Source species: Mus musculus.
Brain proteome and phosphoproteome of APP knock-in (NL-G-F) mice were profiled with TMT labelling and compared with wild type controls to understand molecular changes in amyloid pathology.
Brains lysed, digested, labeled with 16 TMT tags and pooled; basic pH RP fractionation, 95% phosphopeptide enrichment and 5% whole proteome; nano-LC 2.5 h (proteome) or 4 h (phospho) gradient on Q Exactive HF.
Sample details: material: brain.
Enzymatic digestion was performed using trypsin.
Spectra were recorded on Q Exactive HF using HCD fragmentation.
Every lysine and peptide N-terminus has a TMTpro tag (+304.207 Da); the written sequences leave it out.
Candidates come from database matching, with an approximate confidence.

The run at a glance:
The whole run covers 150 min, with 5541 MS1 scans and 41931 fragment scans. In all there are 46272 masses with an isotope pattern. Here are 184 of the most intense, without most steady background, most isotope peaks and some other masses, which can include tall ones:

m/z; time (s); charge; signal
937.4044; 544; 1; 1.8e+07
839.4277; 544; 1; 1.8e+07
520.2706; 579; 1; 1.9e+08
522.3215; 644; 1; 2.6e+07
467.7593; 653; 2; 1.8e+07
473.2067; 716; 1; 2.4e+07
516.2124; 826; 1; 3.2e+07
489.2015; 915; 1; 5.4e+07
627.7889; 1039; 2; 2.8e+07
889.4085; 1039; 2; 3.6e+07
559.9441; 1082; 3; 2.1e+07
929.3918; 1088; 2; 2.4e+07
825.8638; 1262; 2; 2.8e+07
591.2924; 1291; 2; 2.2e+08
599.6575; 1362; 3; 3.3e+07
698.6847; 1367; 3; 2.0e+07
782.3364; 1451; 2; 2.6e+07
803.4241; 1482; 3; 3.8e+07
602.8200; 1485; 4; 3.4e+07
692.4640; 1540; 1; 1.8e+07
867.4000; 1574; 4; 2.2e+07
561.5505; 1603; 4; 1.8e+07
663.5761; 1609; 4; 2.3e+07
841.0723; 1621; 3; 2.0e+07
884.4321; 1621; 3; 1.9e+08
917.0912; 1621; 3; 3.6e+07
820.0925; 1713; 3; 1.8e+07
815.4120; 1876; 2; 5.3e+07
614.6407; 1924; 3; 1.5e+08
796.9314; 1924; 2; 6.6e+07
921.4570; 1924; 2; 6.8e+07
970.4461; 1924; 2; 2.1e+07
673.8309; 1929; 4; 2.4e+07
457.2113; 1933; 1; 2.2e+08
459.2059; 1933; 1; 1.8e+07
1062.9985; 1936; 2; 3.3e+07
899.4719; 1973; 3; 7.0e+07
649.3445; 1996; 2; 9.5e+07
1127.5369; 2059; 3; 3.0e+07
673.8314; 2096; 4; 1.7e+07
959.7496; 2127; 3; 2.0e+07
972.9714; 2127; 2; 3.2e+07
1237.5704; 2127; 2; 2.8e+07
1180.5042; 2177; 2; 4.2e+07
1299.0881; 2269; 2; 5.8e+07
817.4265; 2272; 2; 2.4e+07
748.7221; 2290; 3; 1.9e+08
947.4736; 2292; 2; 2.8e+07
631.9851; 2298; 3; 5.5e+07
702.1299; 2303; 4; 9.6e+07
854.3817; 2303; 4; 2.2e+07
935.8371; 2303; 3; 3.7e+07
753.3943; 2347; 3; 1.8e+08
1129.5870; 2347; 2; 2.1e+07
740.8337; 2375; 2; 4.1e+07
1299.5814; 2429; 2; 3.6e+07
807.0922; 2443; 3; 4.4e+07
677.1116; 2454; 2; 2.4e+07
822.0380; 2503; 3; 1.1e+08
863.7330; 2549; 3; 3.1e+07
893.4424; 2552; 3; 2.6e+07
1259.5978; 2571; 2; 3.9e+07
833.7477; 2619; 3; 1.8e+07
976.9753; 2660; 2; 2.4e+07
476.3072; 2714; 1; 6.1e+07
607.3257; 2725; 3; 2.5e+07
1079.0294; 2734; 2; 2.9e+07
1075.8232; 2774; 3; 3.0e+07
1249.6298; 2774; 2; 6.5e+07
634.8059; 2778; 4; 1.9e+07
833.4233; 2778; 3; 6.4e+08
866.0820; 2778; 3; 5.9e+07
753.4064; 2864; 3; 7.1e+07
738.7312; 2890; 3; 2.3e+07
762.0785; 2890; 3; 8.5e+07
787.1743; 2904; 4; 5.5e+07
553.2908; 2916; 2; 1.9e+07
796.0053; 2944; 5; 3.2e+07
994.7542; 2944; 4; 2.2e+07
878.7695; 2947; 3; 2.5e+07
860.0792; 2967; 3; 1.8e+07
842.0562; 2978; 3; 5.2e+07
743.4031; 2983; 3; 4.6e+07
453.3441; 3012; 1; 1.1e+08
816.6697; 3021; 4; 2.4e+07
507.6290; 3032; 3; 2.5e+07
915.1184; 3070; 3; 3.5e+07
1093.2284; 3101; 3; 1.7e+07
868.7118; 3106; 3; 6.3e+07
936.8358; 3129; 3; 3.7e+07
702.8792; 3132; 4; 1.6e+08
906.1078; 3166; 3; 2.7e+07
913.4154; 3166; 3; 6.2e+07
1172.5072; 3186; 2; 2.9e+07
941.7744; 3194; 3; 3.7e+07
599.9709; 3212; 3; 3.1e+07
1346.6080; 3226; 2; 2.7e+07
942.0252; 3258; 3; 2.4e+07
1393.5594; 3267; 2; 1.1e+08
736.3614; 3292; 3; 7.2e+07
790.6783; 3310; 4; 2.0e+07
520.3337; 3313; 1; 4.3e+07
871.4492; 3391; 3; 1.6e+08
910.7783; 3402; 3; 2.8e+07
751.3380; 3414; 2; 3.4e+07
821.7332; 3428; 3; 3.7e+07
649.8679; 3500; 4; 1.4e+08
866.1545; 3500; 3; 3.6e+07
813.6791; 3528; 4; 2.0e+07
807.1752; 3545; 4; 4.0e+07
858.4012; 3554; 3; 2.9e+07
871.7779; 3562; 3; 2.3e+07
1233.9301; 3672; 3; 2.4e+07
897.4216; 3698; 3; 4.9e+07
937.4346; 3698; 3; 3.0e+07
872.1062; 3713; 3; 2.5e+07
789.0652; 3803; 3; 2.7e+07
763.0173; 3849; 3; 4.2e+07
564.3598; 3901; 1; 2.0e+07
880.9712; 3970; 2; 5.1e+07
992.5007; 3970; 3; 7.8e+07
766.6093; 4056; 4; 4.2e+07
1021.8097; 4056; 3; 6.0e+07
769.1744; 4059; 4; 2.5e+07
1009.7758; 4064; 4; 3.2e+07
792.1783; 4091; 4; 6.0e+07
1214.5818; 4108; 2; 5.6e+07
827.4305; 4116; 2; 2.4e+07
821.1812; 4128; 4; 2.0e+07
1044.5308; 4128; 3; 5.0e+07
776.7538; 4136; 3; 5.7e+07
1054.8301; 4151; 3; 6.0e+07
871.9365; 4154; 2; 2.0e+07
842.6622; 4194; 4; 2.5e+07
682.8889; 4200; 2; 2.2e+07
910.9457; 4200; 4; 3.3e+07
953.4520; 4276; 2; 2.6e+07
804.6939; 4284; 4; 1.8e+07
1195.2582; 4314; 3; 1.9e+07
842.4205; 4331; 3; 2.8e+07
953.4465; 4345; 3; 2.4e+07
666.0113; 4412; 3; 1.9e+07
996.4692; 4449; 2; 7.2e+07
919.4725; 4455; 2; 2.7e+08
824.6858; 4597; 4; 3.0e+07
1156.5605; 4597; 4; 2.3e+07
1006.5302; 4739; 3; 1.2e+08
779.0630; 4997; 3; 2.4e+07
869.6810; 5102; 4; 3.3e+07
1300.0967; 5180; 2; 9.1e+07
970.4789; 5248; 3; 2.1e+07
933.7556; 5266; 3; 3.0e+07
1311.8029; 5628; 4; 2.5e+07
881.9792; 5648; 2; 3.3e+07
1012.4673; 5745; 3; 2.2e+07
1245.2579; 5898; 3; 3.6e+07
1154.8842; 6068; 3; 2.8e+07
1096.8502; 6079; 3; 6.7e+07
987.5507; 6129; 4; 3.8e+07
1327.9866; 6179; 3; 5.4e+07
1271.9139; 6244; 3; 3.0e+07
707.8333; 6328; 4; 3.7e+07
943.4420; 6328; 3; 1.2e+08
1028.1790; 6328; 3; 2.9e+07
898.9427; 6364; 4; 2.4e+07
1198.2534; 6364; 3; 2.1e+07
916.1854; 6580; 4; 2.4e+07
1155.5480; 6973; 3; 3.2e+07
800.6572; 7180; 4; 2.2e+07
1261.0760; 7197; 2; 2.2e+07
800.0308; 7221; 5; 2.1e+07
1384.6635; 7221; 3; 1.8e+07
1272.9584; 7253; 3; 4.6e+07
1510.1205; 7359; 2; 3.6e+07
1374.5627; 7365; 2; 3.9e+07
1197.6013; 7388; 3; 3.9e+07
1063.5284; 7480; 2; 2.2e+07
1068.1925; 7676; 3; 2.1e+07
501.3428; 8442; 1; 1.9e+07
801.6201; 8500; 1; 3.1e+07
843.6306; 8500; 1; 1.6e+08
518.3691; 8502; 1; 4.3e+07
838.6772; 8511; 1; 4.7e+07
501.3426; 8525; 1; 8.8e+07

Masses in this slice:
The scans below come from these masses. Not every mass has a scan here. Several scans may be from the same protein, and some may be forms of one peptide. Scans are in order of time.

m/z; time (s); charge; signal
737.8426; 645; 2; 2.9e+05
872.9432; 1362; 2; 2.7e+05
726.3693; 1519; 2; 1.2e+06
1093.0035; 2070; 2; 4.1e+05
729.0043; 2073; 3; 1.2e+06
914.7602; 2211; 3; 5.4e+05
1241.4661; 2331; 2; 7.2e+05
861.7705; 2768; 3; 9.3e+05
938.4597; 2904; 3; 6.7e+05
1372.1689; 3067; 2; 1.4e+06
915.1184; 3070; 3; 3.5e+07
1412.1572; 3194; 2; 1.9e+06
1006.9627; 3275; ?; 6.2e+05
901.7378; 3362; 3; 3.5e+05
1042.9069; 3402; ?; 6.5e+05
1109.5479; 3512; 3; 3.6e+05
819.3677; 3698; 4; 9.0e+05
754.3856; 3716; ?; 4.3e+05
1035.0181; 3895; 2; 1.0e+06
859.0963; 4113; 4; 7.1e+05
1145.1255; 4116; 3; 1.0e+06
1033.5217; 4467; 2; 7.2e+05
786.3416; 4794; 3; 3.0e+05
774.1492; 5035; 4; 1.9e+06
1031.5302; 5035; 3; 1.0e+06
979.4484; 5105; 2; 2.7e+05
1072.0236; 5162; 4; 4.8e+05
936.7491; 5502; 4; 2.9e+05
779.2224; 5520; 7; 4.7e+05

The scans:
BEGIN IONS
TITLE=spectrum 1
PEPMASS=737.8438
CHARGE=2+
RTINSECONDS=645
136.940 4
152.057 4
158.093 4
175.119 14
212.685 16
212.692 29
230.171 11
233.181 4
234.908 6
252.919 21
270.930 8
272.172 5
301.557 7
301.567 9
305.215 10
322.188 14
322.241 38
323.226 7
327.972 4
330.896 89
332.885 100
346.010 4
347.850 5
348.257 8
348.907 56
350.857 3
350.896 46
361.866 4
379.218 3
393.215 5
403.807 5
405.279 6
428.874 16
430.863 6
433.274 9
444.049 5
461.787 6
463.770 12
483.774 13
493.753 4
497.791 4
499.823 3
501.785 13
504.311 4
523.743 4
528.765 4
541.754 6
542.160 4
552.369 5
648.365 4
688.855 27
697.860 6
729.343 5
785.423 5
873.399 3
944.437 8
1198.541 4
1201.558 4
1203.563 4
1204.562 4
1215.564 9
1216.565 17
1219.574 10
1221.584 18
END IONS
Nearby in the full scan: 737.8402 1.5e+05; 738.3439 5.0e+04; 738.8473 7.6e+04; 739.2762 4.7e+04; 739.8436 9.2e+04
Ranking: {"QAGSHSNS(+79.97)FR": "moderate, 75%", "QAGSHS(+79.97)NSFR": "very weak, 15%"}
Source protein: Receptor-type tyrosine-protein phosphatase alpha (Ptpra, P18052)
Labelled peaks for the leading candidate:
  688.855 p-H3PO4++
  175.119 y_1
  322.188 y_2
  305.215 intact tag
  433.274 b_1
  944.437 y_9-H3PO4
  405.279 a_1
  785.423 b_5
  393.215 b_5++
  504.311 b_2
  158.093 y_1-NH3
  493.753 b_7++
  648.365 b_4
  873.399 y_8-H3PO4

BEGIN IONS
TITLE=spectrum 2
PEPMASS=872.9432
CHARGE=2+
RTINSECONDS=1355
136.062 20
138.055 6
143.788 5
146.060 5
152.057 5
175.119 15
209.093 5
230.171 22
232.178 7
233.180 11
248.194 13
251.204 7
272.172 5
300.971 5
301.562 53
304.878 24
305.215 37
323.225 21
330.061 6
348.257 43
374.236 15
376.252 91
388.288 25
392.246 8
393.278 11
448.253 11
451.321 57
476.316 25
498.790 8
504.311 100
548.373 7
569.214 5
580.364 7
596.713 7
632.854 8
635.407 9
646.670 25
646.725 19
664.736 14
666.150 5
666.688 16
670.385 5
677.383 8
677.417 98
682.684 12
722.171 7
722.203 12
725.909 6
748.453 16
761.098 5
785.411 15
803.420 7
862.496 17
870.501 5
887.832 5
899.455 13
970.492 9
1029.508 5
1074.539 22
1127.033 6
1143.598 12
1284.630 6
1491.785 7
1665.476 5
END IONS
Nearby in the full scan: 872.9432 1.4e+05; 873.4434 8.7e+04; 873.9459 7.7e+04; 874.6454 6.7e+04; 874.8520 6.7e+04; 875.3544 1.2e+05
Ranking: {"AQPS(+79.97)DNAPEK": "very strong, 99%"}
Source protein: Myc box-dependent-interacting protein 1 (Bin1, O08539)
Labelled peaks:
  504.311 b_2
  677.417 y_3
  376.252 b_1
  451.321 y_1
  348.257 a_1
  305.215 intact tag
  476.316 a_2
  862.496 y_5
  748.453 y_4
  785.411 b_5-H3PO4
  899.455 b_6-H3PO4
  1143.598 y_8-H3PO4
  970.492 b_7-H3PO4
  580.364 y_2
  670.385 b_4-H3PO4

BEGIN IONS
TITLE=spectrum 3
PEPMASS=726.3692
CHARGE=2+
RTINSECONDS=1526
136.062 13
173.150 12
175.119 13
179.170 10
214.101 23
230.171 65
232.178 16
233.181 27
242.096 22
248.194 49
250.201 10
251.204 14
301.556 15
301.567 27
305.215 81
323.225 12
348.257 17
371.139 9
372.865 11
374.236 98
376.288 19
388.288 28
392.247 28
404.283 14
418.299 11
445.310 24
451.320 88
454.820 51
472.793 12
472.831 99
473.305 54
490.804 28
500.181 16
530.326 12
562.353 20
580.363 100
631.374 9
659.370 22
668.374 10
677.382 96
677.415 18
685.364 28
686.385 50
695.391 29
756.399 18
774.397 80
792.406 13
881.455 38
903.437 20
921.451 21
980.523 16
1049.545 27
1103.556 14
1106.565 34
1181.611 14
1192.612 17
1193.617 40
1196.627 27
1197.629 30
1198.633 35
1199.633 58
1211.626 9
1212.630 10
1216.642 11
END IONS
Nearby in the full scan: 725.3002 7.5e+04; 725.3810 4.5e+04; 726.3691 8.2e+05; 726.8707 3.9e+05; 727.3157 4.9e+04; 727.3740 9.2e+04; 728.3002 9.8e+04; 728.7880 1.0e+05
Ranking: {"S(+79.97)VGEDEK": "very strong, 99%"}
Source protein: SH3 and multiple ankyrin repeat domains protein 3 (Shank3, Q4ACU6)
Labelled peaks:
  580.363 y_2
  677.382 p-H3PO4++
  451.320 y_1
  305.215 intact tag
  774.397 b_5-H3PO4
  473.305 b_2-H3PO4
  881.455 y_5
  695.391 y_3
  659.370 b_4-H3PO4
  562.353 y_2-H2O
  903.437 b_6-H3PO4
  980.523 y_6
  530.326 b_3-H3PO4

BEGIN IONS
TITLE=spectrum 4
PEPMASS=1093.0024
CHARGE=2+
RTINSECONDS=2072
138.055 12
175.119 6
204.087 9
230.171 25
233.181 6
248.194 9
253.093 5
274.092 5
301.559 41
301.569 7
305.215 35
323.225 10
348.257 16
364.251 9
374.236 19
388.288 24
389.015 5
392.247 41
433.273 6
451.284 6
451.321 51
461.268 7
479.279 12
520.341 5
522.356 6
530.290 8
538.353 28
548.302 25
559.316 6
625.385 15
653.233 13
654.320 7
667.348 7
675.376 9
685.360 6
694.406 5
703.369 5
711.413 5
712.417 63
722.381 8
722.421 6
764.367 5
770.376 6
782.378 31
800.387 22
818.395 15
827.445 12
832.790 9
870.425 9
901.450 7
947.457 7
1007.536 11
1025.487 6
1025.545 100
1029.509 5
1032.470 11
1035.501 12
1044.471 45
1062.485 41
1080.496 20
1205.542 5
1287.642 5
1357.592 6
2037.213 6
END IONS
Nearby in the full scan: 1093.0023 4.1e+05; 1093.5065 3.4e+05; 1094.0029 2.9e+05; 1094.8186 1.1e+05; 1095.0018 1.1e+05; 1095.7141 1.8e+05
Ranking: {"SSS(+79.97)HDFDPTDSSSK": "strong, 95%"}
Source protein: Rho guanine nucleotide exchange factor 12 (Arhgef12, Q8R4H2)
Labelled peaks:
  1025.545 y_7
  712.417 y_4
  451.321 y_1
  392.247 b_1
  1062.485 b_7-H3PO4
  305.215 intact tag
  538.353 y_2
  548.302 b_3-H3PO4
  800.387 b_5-H3PO4
  625.385 y_3
  827.445 y_5
  479.279 b_2
  1007.536 y_7-H2O
  364.251 a_1
  461.268 b_2-H2O
  947.457 b_6-H3PO4
  685.360 b_4-H3PO4
  451.284 a_2
  253.093 internal-HD
  1287.642 y_9
  694.406 y_4-H2O
  520.341 y_2-H2O

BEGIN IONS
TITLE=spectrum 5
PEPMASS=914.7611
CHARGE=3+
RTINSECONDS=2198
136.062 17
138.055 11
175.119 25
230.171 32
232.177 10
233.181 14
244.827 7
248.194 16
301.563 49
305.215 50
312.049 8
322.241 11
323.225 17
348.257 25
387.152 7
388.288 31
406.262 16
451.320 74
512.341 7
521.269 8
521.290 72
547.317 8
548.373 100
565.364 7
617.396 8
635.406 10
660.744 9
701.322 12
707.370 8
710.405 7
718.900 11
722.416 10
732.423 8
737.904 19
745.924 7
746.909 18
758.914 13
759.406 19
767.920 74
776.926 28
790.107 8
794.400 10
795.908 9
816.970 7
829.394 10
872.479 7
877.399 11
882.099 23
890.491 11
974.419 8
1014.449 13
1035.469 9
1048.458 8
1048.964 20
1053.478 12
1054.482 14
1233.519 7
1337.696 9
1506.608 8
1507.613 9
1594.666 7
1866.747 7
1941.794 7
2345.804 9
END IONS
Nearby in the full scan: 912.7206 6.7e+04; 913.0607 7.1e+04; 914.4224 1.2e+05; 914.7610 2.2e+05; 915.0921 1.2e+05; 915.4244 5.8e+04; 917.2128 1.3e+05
Ranking: {"TDWSSGDASRPSSDS(+79.97)ADSPK as its M+1 isotope": "weak, 50%", "TDWSSGDASRPSSDSADS(+79.97)PK as its M+1 isotope": "very weak, 35%"}
Source protein: Rho guanine nucleotide exchange factor 12 (Arhgef12, Q8R4H2)
Labelled peaks for the leading candidate:
  548.373 y_2
  451.320 y_1
  521.290 b_2
  305.215 intact tag
  1048.964 b_18-H3PO4++ 13C
  406.262 b_1
  1054.482 b_7 13C
  1053.478 b_7
  877.399 b_14++
  890.491 y_6-H3PO4
  794.400 b_4
  635.406 y_3
  795.908 y_13-H3PO4++
  1035.469 b_7-H2O
  1048.458 b_18-H3PO4++
  707.370 b_3
  617.396 y_3-H2O
  732.423 y_4-H2O
  387.152 internal-PSSD

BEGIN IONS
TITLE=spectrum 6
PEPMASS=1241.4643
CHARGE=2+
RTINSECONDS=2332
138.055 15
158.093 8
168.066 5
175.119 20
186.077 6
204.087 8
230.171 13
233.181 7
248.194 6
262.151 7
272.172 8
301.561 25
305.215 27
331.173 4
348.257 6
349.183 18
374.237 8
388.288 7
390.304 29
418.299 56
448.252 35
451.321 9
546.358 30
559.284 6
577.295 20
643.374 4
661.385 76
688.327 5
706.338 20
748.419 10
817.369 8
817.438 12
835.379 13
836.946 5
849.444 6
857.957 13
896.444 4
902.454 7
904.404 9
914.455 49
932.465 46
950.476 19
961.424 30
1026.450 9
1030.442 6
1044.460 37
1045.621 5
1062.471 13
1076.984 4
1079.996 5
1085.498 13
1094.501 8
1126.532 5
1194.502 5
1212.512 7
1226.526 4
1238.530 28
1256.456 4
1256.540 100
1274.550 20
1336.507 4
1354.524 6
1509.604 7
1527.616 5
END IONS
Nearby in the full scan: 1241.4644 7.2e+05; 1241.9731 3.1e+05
Ranking: {"LQDSS(+79.97)DPDT(+79.97)GS(+79.97)EEEVSSR": "strong, 95%"}
Source protein: Rho guanine nucleotide exchange factor 2 (Arhgef2, Q60875)
Labelled peaks:
  661.385 b_3
  418.299 b_1
  932.465 b_6-H3PO4
  448.252 y_4
  546.358 b_2
  961.424 y_9-H3PO4
  390.304 a_1
  305.215 intact tag
  706.338 y_6
  175.119 y_1
  577.295 y_5
  349.183 y_3
  835.379 y_7
  817.438 b_5-H3PO4
  748.419 b_4
  904.404 y_8-H3PO4
  158.093 y_1-NH3
  817.369 y_7-H2O
  262.151 y_2
  1030.442 b_6
  559.284 y_5-H2O
  1354.524 y_12-H3PO4
  688.327 y_6-H2O
  331.173 y_3-H2O
  643.374 b_3-H2O

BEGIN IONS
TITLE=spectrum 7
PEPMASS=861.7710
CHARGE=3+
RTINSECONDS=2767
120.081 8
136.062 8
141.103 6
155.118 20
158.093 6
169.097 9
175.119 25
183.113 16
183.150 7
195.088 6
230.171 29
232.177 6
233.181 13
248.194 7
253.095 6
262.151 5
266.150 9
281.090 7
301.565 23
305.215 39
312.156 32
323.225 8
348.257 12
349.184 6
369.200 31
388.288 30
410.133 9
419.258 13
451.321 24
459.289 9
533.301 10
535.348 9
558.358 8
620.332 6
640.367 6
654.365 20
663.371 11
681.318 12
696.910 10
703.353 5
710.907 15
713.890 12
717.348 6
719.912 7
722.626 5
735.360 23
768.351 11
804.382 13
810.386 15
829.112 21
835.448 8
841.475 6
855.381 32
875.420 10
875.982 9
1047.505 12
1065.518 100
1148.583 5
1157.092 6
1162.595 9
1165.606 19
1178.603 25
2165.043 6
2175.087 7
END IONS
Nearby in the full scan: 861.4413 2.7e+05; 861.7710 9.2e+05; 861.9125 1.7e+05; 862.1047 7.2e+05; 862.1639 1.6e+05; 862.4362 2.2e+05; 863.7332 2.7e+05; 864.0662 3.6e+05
Ranking: {"NNSDS(+79.97)AKLPISSGSTSSSR": "very strong, 99%"}
Source protein: Adhesion G-protein coupled receptor G1 (Adgrg1, Q8K209)
Labelled peaks:
  1065.518 y_11
  305.215 intact tag
  855.381 y_9
  175.119 y_1
  1178.603 y_12
  735.360 b_4
  829.112 p-H3PO4+++
  654.365 b_7-H3PO4++
  710.907 b_8-H3PO4++
  804.382 b_5-H3PO4
  419.258 b_1
  1047.505 y_11-H2O
  681.318 y_7
  768.351 y_8
  533.301 b_2
  875.420 b_6-H3PO4
  875.982 y_15-H3PO4++
  2165.043 y_18
  349.184 y_3
  158.093 y_1-NH3
  717.348 b_4-H2O
  620.332 b_3
  841.475 y_14++
  703.353 b_7++
  262.151 y_2

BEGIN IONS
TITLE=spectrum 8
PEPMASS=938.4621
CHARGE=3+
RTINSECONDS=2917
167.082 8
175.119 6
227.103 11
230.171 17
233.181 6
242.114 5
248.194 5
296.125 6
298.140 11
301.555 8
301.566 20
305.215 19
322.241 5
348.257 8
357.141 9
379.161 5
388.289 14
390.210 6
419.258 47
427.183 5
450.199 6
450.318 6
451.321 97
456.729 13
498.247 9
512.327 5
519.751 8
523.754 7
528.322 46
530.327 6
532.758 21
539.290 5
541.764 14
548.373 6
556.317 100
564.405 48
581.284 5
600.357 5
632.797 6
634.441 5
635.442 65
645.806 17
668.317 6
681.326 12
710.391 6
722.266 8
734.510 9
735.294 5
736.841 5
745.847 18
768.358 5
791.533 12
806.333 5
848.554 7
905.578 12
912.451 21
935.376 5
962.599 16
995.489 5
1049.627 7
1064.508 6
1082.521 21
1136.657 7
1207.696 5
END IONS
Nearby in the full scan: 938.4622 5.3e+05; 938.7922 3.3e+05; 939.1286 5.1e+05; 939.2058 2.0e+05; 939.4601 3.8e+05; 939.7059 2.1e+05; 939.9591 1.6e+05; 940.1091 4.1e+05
Ranking: {"NHPGSDT(+79.97)SPEAEASSGGGGVALK": "moderate, 65%", "NHPGSDTS(+79.97)PEAEASSGGGGVALK": "very weak, 30%"}
Source protein: Large neutral amino acids transporter small subunit 2 (Slc7a8, Q9QXW9)
Labelled peaks for the leading candidate:
  556.317 b_2
  451.321 y_1
  635.442 y_3
  564.405 y_2
  419.258 b_1
  528.322 a_2
  1082.521 b_8-H3PO4
  912.451 b_6
  305.215 intact tag
  962.599 y_8
  541.764 b_8-H3PO4++
  456.729 b_6++
  905.578 y_7
  791.533 y_5
  227.103 internal-PE
  298.140 internal-PEA
  498.247 b_7-H3PO4++
  357.141 internal-PGSD
  734.510 y_4
  848.554 y_6
  1049.627 y_9
  1136.657 y_10
  710.391 b_4
  390.210 b_5-H2O++
  427.183 internal-PEAE
  995.489 b_7-H3PO4
  539.290 b_2-NH3
  242.114 internal-PGS
  1207.696 y_11

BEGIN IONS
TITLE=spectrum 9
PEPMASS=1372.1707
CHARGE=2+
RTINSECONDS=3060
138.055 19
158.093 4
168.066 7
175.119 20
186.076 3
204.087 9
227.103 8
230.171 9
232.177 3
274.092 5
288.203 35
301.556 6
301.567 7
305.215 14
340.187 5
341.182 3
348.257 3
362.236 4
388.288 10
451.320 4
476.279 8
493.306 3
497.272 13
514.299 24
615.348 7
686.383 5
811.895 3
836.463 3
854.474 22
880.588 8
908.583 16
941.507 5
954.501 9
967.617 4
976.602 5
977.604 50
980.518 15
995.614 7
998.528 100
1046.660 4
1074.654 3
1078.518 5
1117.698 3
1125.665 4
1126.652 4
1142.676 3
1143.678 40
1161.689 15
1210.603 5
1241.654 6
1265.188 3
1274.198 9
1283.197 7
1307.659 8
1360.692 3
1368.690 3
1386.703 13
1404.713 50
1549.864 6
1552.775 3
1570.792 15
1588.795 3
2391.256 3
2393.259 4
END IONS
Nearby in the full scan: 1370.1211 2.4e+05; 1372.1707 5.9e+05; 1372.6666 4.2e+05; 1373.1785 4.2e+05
Ranking: {"GNKS(+79.97)PS(+79.97)PPPDGSPAATPEIR": "very strong, 99%"}
Source protein: Myc box-dependent-interacting protein 1 (Bin1, O08539)
Labelled peaks:
  998.528 y_10
  977.604 b_4-H3PO4
  1404.713 y_14
  288.203 y_2
  514.299 y_4
  854.474 y_8
  175.119 y_1
  908.583 b_3
  980.518 y_10-H2O
  1570.792 y_16-H3PO4
  305.215 intact tag
  497.272 y_4-NH3
  1386.703 y_14-H2O
  227.103 internal-PE
  1307.659 y_13
  880.588 a_3
  476.279 b_2
  615.348 y_5
  1241.654 b_6-H3PO4
  686.383 y_6
  340.187 internal-PEI
  1210.603 y_12
  941.507 y_9
  362.236 b_1
  158.093 y_1-NH3
  1074.654 b_5-H3PO4
  341.182 internal-PAAT
  836.463 y_8-H2O

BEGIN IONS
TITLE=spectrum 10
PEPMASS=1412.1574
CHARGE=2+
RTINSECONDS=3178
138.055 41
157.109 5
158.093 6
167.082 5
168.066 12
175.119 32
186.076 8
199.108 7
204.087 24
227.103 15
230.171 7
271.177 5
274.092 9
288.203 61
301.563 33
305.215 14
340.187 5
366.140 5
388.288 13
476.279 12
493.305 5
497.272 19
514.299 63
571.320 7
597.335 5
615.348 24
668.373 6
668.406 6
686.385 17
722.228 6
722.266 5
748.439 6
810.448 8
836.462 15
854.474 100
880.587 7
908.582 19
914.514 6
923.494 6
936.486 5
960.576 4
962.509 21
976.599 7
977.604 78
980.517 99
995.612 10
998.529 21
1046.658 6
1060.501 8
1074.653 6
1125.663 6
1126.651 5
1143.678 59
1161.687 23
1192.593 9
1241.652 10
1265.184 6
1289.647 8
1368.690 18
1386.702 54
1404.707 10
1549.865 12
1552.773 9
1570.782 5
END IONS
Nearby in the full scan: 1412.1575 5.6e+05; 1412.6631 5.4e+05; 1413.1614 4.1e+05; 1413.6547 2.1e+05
Ranking: unassigned

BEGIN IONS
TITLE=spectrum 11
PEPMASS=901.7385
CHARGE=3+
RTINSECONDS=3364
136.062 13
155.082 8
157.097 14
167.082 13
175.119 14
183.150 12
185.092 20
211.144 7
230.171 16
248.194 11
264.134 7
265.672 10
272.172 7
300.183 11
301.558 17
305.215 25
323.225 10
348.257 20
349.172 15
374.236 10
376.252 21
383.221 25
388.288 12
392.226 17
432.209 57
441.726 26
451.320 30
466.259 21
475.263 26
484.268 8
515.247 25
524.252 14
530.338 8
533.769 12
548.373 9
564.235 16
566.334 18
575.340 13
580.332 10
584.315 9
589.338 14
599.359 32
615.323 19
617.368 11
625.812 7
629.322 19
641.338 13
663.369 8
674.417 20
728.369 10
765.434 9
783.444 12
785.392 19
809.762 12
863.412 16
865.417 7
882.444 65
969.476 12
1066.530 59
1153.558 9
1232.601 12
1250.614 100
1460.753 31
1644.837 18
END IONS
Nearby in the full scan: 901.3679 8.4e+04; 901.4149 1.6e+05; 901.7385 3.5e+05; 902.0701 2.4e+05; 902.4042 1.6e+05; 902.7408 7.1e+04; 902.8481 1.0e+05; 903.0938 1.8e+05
Ranking: {"S(+79.97)RS(+79.97)PS(+79.97)PSPLPSPSPGSGPSAGPR": "moderate, 70%", "S(+79.97)RS(+79.97)PSPS(+79.97)PLPSPSPGSGPSAGPR": "very weak, 15%", "S(+79.97)RSPS(+79.97)PS(+79.97)PLPSPSPGSGPSAGPR": "very weak, 10%"}
Source protein: SH3 and multiple ankyrin repeat domains protein 3 (Shank3, Q4ACU6)
Labelled peaks for the leading candidate:
  1250.614 y_14
  882.444 y_10
  1066.530 y_12
  1460.753 y_16
  441.726 y_10++
  305.215 intact tag
  785.392 y_9
  1644.837 y_18
  349.172 b_3-H3PO4++
  175.119 y_1
  641.338 y_7
  969.476 y_11
  533.769 y_12++
  1232.601 y_14-H2O
  728.369 y_8
  265.672 b_2-H3PO4++
  1153.558 y_13
  584.315 y_6
  530.338 b_2-H3PO4
  865.417 y_10-NH3
  625.812 y_14++
  272.172 y_2

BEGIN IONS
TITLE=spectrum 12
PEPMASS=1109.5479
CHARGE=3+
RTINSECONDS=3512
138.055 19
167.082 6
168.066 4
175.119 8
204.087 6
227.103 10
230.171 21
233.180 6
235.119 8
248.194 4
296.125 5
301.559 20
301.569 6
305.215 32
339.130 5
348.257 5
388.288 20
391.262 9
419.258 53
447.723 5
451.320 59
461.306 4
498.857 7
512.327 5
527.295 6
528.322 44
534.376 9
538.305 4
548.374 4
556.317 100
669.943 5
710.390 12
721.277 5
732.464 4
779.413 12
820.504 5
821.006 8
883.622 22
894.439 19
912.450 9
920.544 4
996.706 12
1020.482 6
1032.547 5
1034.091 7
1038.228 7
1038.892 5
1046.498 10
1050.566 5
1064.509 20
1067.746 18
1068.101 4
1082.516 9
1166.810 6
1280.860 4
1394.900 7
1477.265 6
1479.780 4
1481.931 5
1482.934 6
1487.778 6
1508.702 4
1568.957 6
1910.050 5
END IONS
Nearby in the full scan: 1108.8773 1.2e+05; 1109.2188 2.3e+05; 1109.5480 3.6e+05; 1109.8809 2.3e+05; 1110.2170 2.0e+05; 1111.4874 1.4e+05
Ranking: {"NHPGS(+79.97)DTS(+79.97)PEAEASSGGGGVALKK as its M+1 isotope": "weak, 40%", "NHPGSDT(+79.97)S(+79.97)PEAEASSGGGGVALKK as its M+1 isotope": "weak, 40%"}
Source protein: Large neutral amino acids transporter small subunit 2 (Slc7a8, Q9QXW9), if the peptide is right
Labelled peaks for the leading candidate:
  556.317 b_2
  451.320 y_1
  419.258 b_1
  528.322 a_2
  305.215 intact tag
  883.622 y_2
  894.439 b_6-H3PO4
  1067.746 y_4
  710.390 b_4
  779.413 b_5-H3PO4
  996.706 y_3
  227.103 internal-PE
  391.262 a_1
  534.376 y_4++
  821.006 y_12++ 13C
  235.119 internal-HP
  1394.900 y_9
  498.857 y_3++
  1568.957 y_11
  1482.934 y_10 13C
  1166.810 y_5
  820.504 y_12++
  1481.931 y_10
  447.723 b_6-H3PO4++
  920.544 y_14++
  1280.860 y_7
  732.464 y_10-H2O++
  538.305 b_2-H2O
  1068.101 y_17-H3PO4++

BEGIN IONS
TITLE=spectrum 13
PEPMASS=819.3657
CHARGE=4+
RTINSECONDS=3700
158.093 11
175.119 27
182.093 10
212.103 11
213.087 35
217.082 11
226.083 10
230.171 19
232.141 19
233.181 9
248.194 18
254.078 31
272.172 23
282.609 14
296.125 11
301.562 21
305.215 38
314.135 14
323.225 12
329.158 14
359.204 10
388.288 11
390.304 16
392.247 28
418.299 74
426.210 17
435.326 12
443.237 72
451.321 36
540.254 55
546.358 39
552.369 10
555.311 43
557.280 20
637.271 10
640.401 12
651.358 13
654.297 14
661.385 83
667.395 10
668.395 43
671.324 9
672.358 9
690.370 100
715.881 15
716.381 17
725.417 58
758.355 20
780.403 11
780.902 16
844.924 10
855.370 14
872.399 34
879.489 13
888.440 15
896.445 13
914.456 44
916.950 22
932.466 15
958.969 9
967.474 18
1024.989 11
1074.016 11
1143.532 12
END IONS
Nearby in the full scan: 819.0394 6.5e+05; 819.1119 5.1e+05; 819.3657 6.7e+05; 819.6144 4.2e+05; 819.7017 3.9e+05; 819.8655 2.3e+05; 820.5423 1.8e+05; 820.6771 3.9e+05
Ranking: {"LQDS(+79.97)SDPDTGSEEEVSSRLS(+79.97)PPHSPR as its M+1 isotope": "weak, 40%", "LQDSS(+79.97)DPDTGSEEEVSSRLS(+79.97)PPHSPR as its M+1 isotope": "very weak, 35%", "LQDS(+79.97)SDPDTGSEEEVS(+79.97)SRLSPPHSPR as its M+1 isotope": "very weak, 5%", "LQDS(+79.97)SDPDTGSEEEVSS(+79.97)RLSPPHSPR as its M+1 isotope": "very weak, 5%"}
Source protein: Rho guanine nucleotide exchange factor 2 (Arhgef2, Q60875)
Labelled peaks for the leading candidate:
  690.370 y_6
  661.385 b_3
  418.299 b_1
  546.358 b_2
  305.215 intact tag
  175.119 y_1
  272.172 y_2
  916.950 y_17-H3PO4++
  967.474 y_18-H3PO4++
  716.381 y_13-H3PO4++ 13C
  780.902 y_14-H3PO4++ 13C
  390.304 a_1
  888.440 y_16-H3PO4++
  715.881 y_13-H3PO4++
  932.466 b_6-H3PO4
  314.135 internal-PDT
  651.358 y_12-H3PO4++
  780.403 y_14-H3PO4++
  296.125 internal-PDT-H2O
  1024.989 y_19-H3PO4++
  158.093 y_1-NH3
  359.204 y_3
  844.924 y_15-H3PO4++
  672.358 y_6-H2O

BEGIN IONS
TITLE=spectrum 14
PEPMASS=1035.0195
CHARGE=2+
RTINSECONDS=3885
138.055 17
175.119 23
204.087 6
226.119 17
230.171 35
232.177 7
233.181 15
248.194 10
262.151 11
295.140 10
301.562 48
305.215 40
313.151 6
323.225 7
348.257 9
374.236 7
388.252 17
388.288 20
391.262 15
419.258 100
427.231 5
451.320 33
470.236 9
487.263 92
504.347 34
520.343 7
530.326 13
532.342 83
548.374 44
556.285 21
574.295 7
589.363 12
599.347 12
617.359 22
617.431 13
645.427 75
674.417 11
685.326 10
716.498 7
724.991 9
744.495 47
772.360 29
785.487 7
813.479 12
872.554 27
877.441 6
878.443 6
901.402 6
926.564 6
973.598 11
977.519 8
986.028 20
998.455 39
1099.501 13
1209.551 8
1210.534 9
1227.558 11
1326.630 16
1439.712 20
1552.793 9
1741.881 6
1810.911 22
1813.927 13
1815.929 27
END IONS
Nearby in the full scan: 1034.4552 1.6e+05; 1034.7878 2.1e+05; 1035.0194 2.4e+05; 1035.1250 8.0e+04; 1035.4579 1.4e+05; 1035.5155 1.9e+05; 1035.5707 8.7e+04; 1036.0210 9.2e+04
Ranking: {"NILVQTPESES(+79.97)PQSR": "strong, 85%", "NILVQTPES(+79.97)ESPQSR": "very weak, 15%"}
Source protein: E3 ubiquitin-protein ligase TRIM9 (Trim9, Q8C7M3)
Labelled peaks for the leading candidate:
  419.258 b_1
  487.263 y_4
  532.342 b_2
  645.427 b_3
  744.495 b_4
  305.215 intact tag
  998.455 y_9-H3PO4
  504.347 a_2
  772.360 y_7-H3PO4
  872.554 b_5
  175.119 y_1
  556.285 y_5-H3PO4
  986.028 p-H3PO4++
  1439.712 y_13-H3PO4
  226.119 internal-PQ
  1326.630 y_12-H3PO4
  391.262 a_1
  1099.501 y_10-H3PO4
  617.431 a_3
  262.151 y_2
  973.598 b_6
  1227.558 y_11-H3PO4
  295.140 internal-PQS-H2O
  685.326 y_6-H3PO4
  470.236 y_4-NH3
  1552.793 y_14-H3PO4
  716.498 a_4
  313.151 internal-PQS
  901.402 y_8-H3PO4

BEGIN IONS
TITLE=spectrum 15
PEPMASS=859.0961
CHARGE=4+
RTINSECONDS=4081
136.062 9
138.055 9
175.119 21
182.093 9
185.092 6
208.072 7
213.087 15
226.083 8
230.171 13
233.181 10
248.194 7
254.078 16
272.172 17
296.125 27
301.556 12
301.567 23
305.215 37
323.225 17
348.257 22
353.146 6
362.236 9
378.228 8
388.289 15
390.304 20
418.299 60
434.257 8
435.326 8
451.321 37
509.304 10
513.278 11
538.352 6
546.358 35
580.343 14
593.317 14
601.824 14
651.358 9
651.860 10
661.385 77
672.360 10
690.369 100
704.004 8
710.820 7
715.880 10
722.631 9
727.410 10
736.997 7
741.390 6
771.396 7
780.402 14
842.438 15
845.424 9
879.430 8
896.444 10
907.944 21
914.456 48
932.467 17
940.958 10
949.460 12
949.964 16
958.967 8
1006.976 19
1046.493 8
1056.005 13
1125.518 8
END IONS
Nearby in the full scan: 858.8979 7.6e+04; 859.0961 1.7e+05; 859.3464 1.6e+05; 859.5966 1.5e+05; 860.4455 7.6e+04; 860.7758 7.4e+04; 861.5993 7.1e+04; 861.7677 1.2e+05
Ranking: {"LQDSS(+79.97)DPDT(+79.97)GS(+79.97)EEEVSSRLS(+79.97)PPHSPR": "very weak, 35%", "LQDS(+79.97)SDPDT(+79.97)GS(+79.97)EEEVSSRLS(+79.97)PPHSPR": "very weak, 30%", "LQDSS(+79.97)DPDT(+79.97)GS(+79.97)EEEVSS(+79.97)RLSPPHSPR": "very weak, 5%"}
Source protein: Rho guanine nucleotide exchange factor 2 (Arhgef2, Q60875), if the peptide is right
Labelled peaks for the leading candidate:
  690.369 y_6
  661.385 b_3
  418.299 b_1
  305.215 intact tag
  546.358 b_2
  175.119 y_1
  390.304 a_1
  272.172 y_2
  932.467 b_6-H3PO4
  593.317 y_5
  780.402 y_14-H3PO4++
  601.824 y_11-H3PO4++
  672.360 y_6-H2O
  651.860 y_12-H3PO4++ 13C
  715.880 y_13-H3PO4++
  651.358 y_12-H3PO4++

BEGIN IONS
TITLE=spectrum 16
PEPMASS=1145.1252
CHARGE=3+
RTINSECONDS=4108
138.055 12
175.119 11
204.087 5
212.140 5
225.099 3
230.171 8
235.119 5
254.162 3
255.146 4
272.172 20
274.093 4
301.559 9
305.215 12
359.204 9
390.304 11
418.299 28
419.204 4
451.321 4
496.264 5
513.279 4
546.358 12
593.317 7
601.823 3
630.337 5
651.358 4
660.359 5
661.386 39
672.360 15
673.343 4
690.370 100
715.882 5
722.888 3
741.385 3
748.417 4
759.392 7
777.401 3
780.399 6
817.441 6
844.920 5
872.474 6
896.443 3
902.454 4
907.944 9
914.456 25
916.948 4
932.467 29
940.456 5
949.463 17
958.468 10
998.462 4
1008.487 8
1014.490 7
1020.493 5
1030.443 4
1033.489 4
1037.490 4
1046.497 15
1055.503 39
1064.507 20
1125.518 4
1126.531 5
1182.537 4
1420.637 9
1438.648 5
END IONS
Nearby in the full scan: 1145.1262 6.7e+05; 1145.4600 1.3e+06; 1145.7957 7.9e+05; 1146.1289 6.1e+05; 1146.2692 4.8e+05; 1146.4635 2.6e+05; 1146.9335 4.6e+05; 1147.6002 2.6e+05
Compared with scan 6, the neutral mass is about 951.44 Da heavier. The peaks in common include scan 6's b_1, b_2, b_3, b_4, b_6 and y_1.
Ranking: {"LQDSS(+79.97)DPDT(+79.97)GS(+79.97)EEEVSSRLS(+79.97)PPHSPR": "strong, 90%"}
Source protein: Rho guanine nucleotide exchange factor 2 (Arhgef2, Q60875)
Labelled peaks:
  690.370 y_6
  661.386 b_3
  932.467 b_6-H3PO4
  418.299 b_1
  272.172 y_2
  672.360 y_6-H2O
  546.358 b_2
  305.215 intact tag
  390.304 a_1
  175.119 y_1
  359.204 y_3
  759.392 y_7-H3PO4
  593.317 y_5
  780.399 y_14-H3PO4++
  872.474 y_8-H3PO4
  817.441 b_5-H3PO4
  496.264 y_4
  844.920 y_15-H3PO4++
  715.882 y_13-H3PO4++
  235.119 internal-PH
  419.204 internal-PPHS
  1030.443 b_6
  651.358 y_12-H3PO4++
  748.417 b_4
  255.146 y_2-NH3
  673.343 y_6-NH3
  601.823 y_11-H3PO4++
  225.099 internal-HS
  254.162 y_2-H2O

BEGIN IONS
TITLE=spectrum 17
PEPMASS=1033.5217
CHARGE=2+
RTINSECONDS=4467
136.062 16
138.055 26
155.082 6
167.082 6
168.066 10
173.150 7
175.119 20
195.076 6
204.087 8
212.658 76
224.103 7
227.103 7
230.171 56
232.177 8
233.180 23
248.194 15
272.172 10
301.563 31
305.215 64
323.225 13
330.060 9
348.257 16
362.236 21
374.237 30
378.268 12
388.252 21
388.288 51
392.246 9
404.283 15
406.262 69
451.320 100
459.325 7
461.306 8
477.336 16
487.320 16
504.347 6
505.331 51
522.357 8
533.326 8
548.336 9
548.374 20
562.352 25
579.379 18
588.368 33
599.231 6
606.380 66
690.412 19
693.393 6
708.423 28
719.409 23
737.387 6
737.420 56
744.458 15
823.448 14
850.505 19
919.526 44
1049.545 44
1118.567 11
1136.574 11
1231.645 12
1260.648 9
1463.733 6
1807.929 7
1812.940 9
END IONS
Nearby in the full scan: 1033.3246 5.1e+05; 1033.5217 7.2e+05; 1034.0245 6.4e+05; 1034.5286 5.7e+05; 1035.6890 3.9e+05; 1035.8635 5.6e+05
Ranking: {"TVTMIS(+79.97)PEDEQK": "very strong, 99%"}
Source protein: Uncharacterized protein KIAA0513 (Kiaa0513, Q8R0A7)
Labelled peaks:
  451.320 y_1
  406.262 b_1
  606.380 b_3
  305.215 intact tag
  737.420 b_4
  505.331 b_2
  1049.545 y_6
  919.526 b_6-H3PO4
  588.368 b_3-H2O
  708.423 y_3
  562.352 y_2-NH3
  719.409 b_4-H2O
  690.412 y_3-H2O
  850.505 b_5
  579.379 y_2
  487.320 b_2-H2O
  477.336 a_2
  823.448 y_4
  378.268 a_1
  1231.645 y_8-H3PO4
  1118.567 y_7-H3PO4
  1260.648 b_9-H3PO4
  227.103 internal-PE
  599.231 internal-PEDEQ
  1463.733 y_10-H3PO4

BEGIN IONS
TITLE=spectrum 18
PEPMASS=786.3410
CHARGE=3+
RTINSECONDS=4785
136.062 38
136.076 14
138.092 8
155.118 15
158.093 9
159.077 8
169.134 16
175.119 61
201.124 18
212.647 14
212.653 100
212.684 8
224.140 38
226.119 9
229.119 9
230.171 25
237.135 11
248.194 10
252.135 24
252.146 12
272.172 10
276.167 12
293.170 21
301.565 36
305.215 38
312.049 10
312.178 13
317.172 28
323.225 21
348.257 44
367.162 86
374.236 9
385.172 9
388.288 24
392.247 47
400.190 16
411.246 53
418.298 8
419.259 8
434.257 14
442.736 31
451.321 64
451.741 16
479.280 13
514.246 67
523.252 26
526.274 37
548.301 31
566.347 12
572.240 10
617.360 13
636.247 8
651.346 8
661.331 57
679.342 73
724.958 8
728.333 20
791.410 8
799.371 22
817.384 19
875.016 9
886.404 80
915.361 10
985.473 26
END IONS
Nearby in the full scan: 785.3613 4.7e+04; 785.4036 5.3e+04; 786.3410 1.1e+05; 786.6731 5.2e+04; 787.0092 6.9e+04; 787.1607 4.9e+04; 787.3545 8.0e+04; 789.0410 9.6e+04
Ranking: {"SSS(+79.97)MSS(+79.97)IDLVSASDDVHR": "weak, 55%", "SSS(+79.97)MS(+79.97)SIDLVSASDDVHR": "very weak, 30%", "SSSMS(+79.97)S(+79.97)IDLVSASDDVHR": "very weak, 10%"}
Source protein: Ceramide transfer protein (Cert1, Q9EQG9)
Labelled peaks for the leading candidate:
  886.404 y_8
  679.342 b_4-H3PO4
  175.119 y_1
  411.246 y_3
  392.247 b_1
  305.215 intact tag
  526.274 y_4
  548.301 b_3-H3PO4
  985.473 y_9
  799.371 y_7
  728.333 y_6
  400.190 y_7++
  312.178 y_2
  479.280 b_2
  158.093 y_1-NH3

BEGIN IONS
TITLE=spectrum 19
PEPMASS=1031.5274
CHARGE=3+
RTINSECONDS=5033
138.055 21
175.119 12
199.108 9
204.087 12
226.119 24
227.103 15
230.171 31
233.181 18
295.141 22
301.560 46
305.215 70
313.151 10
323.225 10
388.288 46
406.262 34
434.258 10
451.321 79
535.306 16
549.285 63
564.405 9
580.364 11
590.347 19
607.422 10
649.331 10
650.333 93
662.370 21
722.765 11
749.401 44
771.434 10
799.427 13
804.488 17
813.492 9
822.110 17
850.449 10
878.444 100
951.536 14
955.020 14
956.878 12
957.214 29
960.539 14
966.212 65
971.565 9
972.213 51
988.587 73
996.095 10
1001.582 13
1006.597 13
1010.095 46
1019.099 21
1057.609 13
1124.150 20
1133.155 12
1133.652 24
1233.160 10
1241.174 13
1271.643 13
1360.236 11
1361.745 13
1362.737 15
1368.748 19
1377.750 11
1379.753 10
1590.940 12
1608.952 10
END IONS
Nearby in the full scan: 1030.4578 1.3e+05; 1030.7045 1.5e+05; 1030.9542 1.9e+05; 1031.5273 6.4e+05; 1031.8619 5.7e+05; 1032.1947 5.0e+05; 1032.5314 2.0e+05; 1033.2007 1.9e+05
Ranking: {"TEDVEPQS(+79.97)VPLLARS(+79.97)PSTNRK": "weak, 55%", "TEDVEPQSVPLLARS(+79.97)PS(+79.97)TNRK": "very weak, 10%", "TEDVEPQSVPLLARS(+79.97)PST(+79.97)NRK": "very weak, 10%", "TEDVEPQS(+79.97)VPLLARSPS(+79.97)TNRK": "very weak, 5%"}
Source protein: Receptor-type tyrosine-protein phosphatase alpha (Ptpra, P18052)
Labelled peaks for the leading candidate:
  878.444 b_5
  650.333 b_3
  451.321 y_1
  988.587 y_6-H2O
  305.215 intact tag
  749.401 b_4
  406.262 b_1
  535.306 b_2
  1271.643 b_9-H3PO4
  1006.597 y_6
  850.449 a_5
  607.422 y_2
  813.492 y_12-H3PO4++

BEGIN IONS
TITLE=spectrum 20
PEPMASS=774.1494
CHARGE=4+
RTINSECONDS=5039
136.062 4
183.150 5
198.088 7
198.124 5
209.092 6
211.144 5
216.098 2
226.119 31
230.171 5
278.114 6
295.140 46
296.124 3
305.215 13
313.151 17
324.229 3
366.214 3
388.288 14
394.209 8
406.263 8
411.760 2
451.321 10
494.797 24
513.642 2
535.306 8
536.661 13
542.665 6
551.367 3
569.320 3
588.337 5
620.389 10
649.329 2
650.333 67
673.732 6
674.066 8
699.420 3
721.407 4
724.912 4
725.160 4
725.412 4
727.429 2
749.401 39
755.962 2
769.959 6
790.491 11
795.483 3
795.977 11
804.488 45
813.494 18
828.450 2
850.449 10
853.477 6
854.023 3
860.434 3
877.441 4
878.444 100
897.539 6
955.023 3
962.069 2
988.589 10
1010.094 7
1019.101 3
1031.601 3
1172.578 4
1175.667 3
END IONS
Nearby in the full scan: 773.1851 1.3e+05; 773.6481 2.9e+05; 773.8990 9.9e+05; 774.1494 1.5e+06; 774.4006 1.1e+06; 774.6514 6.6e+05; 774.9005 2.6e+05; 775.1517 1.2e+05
Ranking: {"TEDVEPQSVPLLARS(+79.97)PS(+79.97)TNRK as its M+1 isotope": "weak, 60%", "TEDVEPQS(+79.97)VPLLARSPS(+79.97)TNRK as its M+1 isotope": "very weak, 20%", "TEDVEPQSVPLLARS(+79.97)PST(+79.97)NRK as its M+1 isotope": "very weak, 5%"}
Source protein: Receptor-type tyrosine-protein phosphatase alpha (Ptpra, P18052)
Labelled peaks for the leading candidate:
  878.444 b_5
  650.333 b_3
  295.140 internal-PQS-H2O
  749.401 b_4
  226.119 internal-PQ
  494.797 y_6-H3PO4++
  313.151 internal-PQS
  305.215 intact tag
  850.449 a_5
  988.589 y_6-H3PO4
  451.321 y_1
  406.263 b_1
  535.306 b_2
  198.088 internal-QS-H2O
  853.477 y_12-H3PO4++
  198.124 internal-PQ-CO
  183.150 internal-PL-CO
  211.144 internal-PL
  721.407 a_4
  551.367 internal-PLLAR
  324.229 internal-PLL
  955.023 b_15-H3PO4++
  860.434 b_5-H2O
  216.098 internal-QS
  411.760 y_4++

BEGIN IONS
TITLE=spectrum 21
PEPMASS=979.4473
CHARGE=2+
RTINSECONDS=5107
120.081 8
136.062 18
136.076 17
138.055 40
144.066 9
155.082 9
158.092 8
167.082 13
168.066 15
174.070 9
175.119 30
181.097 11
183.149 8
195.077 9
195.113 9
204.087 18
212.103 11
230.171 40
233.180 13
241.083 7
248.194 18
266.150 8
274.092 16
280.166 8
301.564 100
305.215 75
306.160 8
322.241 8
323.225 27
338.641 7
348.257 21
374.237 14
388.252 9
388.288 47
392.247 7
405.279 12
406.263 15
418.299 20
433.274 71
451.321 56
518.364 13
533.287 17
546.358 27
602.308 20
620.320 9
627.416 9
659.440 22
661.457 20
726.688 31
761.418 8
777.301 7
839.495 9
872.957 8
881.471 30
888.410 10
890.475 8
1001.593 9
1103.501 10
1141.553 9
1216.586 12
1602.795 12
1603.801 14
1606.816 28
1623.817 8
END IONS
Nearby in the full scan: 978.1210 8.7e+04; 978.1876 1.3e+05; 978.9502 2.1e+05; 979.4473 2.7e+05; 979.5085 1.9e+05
Ranking: {"QILS(+79.97)QSTDS(+79.97)LNMR as its M+1 isotope": "very weak, 20%", "QILS(+79.97)QS(+79.97)TDSLNMR as its M+1 isotope": "very weak, 20%", "QILS(+79.97)QST(+79.97)DSLNMR as its M+1 isotope": "very weak, 15%", "QILSQS(+79.97)TDS(+79.97)LNMR as its M+1 isotope": "very weak, 10%"}
Source protein: Rho guanine nucleotide exchange factor 2 (Arhgef2, Q60875), if the peptide is right
Labelled peaks for the leading candidate:
  305.215 intact tag
  433.274 b_1
  175.119 y_1
  546.358 b_2
  659.440 b_3
  602.308 y_5-H3PO4
  533.287 y_4
  518.364 a_2
  405.279 a_1
  158.092 y_1-NH3
  306.160 y_2

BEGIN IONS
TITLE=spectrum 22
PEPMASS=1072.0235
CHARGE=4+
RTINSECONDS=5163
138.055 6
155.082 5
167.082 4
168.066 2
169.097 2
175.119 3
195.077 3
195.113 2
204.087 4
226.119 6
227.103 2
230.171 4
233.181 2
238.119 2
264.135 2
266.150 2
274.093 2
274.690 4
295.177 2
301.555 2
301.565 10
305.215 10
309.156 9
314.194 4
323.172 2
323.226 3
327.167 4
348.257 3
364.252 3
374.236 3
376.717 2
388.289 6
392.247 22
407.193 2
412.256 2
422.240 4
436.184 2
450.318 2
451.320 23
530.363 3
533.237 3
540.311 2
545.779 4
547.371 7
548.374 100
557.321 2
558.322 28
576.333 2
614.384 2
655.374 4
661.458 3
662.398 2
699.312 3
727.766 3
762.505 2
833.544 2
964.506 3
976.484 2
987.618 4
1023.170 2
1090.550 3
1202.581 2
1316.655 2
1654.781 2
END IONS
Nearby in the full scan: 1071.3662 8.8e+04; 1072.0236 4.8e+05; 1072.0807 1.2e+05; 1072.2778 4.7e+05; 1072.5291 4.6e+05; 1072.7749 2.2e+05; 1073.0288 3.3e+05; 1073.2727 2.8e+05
Ranking: {"SPS(+79.97)PPPDGS(+79.97)PAATPEIRVN(+0.98)HEPEPASGASPGATIPK": "weak, 40%", "SPS(+79.97)PPPDGSPAATPEIRVNHEPEPASGAS(+79.97)PGATIPK as its M+1 isotope": "very weak, 15%", "SPS(+79.97)PPPDGS(+79.97)PAATPEIRVNHEPEPASGASPGATIPK as its M+1 isotope": "very weak, 10%", "SPS(+79.97)PPPDGSPAAT(+79.97)PEIRVNHEPEPASGASPGATIPK as its M+1 isotope": "very weak, 5%"}
Source protein: Myc box-dependent-interacting protein 1 (Bin1, O08539), if the peptide is right
Labelled peaks for the leading candidate:
  548.374 y_2
  558.322 b_3-H3PO4
  451.320 y_1
  392.247 b_1
  305.215 intact tag
  226.119 internal-PGA
  155.082 internal-PG
  327.167 internal-PGAT
  274.690 y_2++
  655.374 b_4-H3PO4
  987.618 y_7
  364.252 a_1
  964.506 b_7-H3PO4
  661.458 y_3
  530.363 y_2-H2O
  195.113 internal-PP
  169.097 internal-PA
  833.544 y_5
  762.505 y_4
  227.103 internal-PE
  407.193 internal-PPPD

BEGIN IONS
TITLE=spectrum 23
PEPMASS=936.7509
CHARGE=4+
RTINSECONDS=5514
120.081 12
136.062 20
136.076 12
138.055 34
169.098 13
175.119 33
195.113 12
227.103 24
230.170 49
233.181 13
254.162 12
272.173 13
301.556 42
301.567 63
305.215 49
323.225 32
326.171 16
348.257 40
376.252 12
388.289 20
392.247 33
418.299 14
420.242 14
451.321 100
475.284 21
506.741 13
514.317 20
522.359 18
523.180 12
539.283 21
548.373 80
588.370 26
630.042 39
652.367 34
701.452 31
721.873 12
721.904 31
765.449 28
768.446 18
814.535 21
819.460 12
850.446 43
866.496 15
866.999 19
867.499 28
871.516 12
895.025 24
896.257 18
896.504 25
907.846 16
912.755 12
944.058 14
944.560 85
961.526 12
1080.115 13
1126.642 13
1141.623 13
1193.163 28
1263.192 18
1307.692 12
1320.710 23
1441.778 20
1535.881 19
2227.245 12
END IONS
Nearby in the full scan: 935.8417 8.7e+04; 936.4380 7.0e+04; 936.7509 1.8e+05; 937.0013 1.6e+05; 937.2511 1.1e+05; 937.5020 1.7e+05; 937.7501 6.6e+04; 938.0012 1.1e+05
Ranking: {"SM(+15.99)IILQDS(+79.97)APEVGDVPRPAPAATPPERPK": "very strong, 99%"}
Source protein: SH3 and multiple ankyrin repeat domains protein 3 (Shank3, Q4ACU6)
Labelled peaks:
  451.321 y_1
  944.560 y_15++
  548.373 y_2
  305.215 intact tag
  630.042 y_15+++
  652.367 b_3
  392.247 b_1
  701.452 b_4-CH4SO
  765.449 b_4
  1193.163 y_20++
  588.370 b_3-CH4SO
  895.025 y_14++
  1320.710 y_23-H3PO4++
  475.284 b_2-CH4SO
  539.283 b_2
  814.535 b_5-CH4SO
  514.317 y_6++
  1535.881 y_12
  1263.192 y_22-H3PO4++
  768.446 y_12++
  326.171 internal-PEV
  1080.115 y_18++
  819.460 y_21+++

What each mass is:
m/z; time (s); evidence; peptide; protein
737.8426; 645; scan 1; QAGSHSNS(+79.97)FR (site uncertain); Ptpra
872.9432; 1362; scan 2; AQPS(+79.97)DNAPEK; Bin1
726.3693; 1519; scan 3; S(+79.97)VGEDEK; Shank3
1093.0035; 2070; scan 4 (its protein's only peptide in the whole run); SSS(+79.97)HDFDPTDSSSK; Arhgef12 (rests on one peptide)
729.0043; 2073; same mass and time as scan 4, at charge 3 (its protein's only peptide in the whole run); SSS(+79.97)HDFDPTDSSSK; Arhgef12 (rests on one peptide)
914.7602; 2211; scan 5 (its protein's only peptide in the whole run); TDWSSGDASRPSSDS(+79.97)ADSPK as its M+1 isotope (site uncertain); Arhgef12 (rests on one peptide)
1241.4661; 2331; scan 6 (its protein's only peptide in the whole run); LQDSS(+79.97)DPDT(+79.97)GS(+79.97)EEEVSSR; Arhgef2 (rests on one peptide)
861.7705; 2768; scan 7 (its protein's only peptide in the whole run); NNSDS(+79.97)AKLPISSGSTSSSR; Adgrg1 (rests on one peptide)
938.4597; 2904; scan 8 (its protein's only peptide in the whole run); NHPGSDT(+79.97)SPEAEASSGGGGVALK (site uncertain); Slc7a8 (rests on one peptide)
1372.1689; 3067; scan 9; GNKS(+79.97)PS(+79.97)PPPDGSPAATPEIR; Bin1
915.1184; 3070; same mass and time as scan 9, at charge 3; GNKS(+79.97)PS(+79.97)PPPDGSPAATPEIR; Bin1
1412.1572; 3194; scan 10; unlabelled; -
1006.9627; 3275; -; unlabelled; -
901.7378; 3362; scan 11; S(+79.97)RS(+79.97)PS(+79.97)PSPLPSPSPGSGPSAGPR (site uncertain); Shank3
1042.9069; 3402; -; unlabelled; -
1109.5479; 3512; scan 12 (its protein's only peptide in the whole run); NHPGS(+79.97)DTS(+79.97)PEAEASSGGGGVALKK as its M+1 isotope (only a guess); Slc7a8, if the peptide is right (rests on one peptide)
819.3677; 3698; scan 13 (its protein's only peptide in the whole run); LQDS(+79.97)SDPDTGSEEEVSSRLS(+79.97)PPHSPR as its M+1 isotope (site uncertain); Arhgef2 (rests on one peptide)
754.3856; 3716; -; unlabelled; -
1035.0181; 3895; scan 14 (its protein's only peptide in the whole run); NILVQTPESES(+79.97)PQSR (site uncertain); Trim9 (rests on one peptide)
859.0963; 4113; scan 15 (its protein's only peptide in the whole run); LQDSS(+79.97)DPDT(+79.97)GS(+79.97)EEEVSSRLS(+79.97)PPHSPR (only a guess); Arhgef2, if the peptide is right (rests on one peptide)
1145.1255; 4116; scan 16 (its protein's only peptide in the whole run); LQDSS(+79.97)DPDT(+79.97)GS(+79.97)EEEVSSRLS(+79.97)PPHSPR; Arhgef2 (rests on one peptide)
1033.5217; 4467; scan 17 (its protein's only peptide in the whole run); TVTMIS(+79.97)PEDEQK; Kiaa0513 (rests on one peptide)
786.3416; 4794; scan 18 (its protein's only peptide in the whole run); SSS(+79.97)MSS(+79.97)IDLVSASDDVHR (site uncertain); Cert1 (rests on one peptide)
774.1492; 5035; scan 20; TEDVEPQSVPLLARS(+79.97)PS(+79.97)TNRK as its M+1 isotope (site uncertain); Ptpra
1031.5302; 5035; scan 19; TEDVEPQS(+79.97)VPLLARS(+79.97)PSTNRK (site uncertain); Ptpra
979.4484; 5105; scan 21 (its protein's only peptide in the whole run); QILS(+79.97)QSTDS(+79.97)LNMR as its M+1 isotope (only a guess); Arhgef2, if the peptide is right (rests on one peptide)
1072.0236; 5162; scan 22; SPS(+79.97)PPPDGS(+79.97)PAATPEIRVN(+0.98)HEPEPASGASPGATIPK (only a guess); Bin1, if the peptide is right
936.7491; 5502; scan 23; SM(+15.99)IILQDS(+79.97)APEVGDVPRPAPAATPPERPK; Shank3
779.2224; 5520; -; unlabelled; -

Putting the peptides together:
- Scans 1, 19 and 20: 2 peptides of Receptor-type tyrosine-protein phosphatase alpha (Ptpra, P18052). These scans cover residues 173-182 and 188-208 of its 829 residues.
- Scans 2 and 9: 2 peptides of Myc box-dependent-interacting protein 1 (Bin1, O08539). These scans cover residues 283-312 of its 588 residues. Scan 22 may belong here too.
- Scans 3, 11 and 23: 3 peptides of SH3 and multiple ankyrin repeat domains protein 3 (Shank3, Q4ACU6). These scans cover residues 781-787, 890-918 and 1634-1656 of its 1730 residues.
- Scans 4 and 5: 2 peptides of Rho guanine nucleotide exchange factor 12 (Arhgef12, Q8R4H2). These scans cover residues 39-52 and 292-311 of its 1543 residues.
- Scans 6, 13 and 16: 2 peptides of Rho guanine nucleotide exchange factor 2 (Arhgef2, Q60875). These scans cover residues 936-961 of its 985 residues. Scans 15 and 21 may belong here too.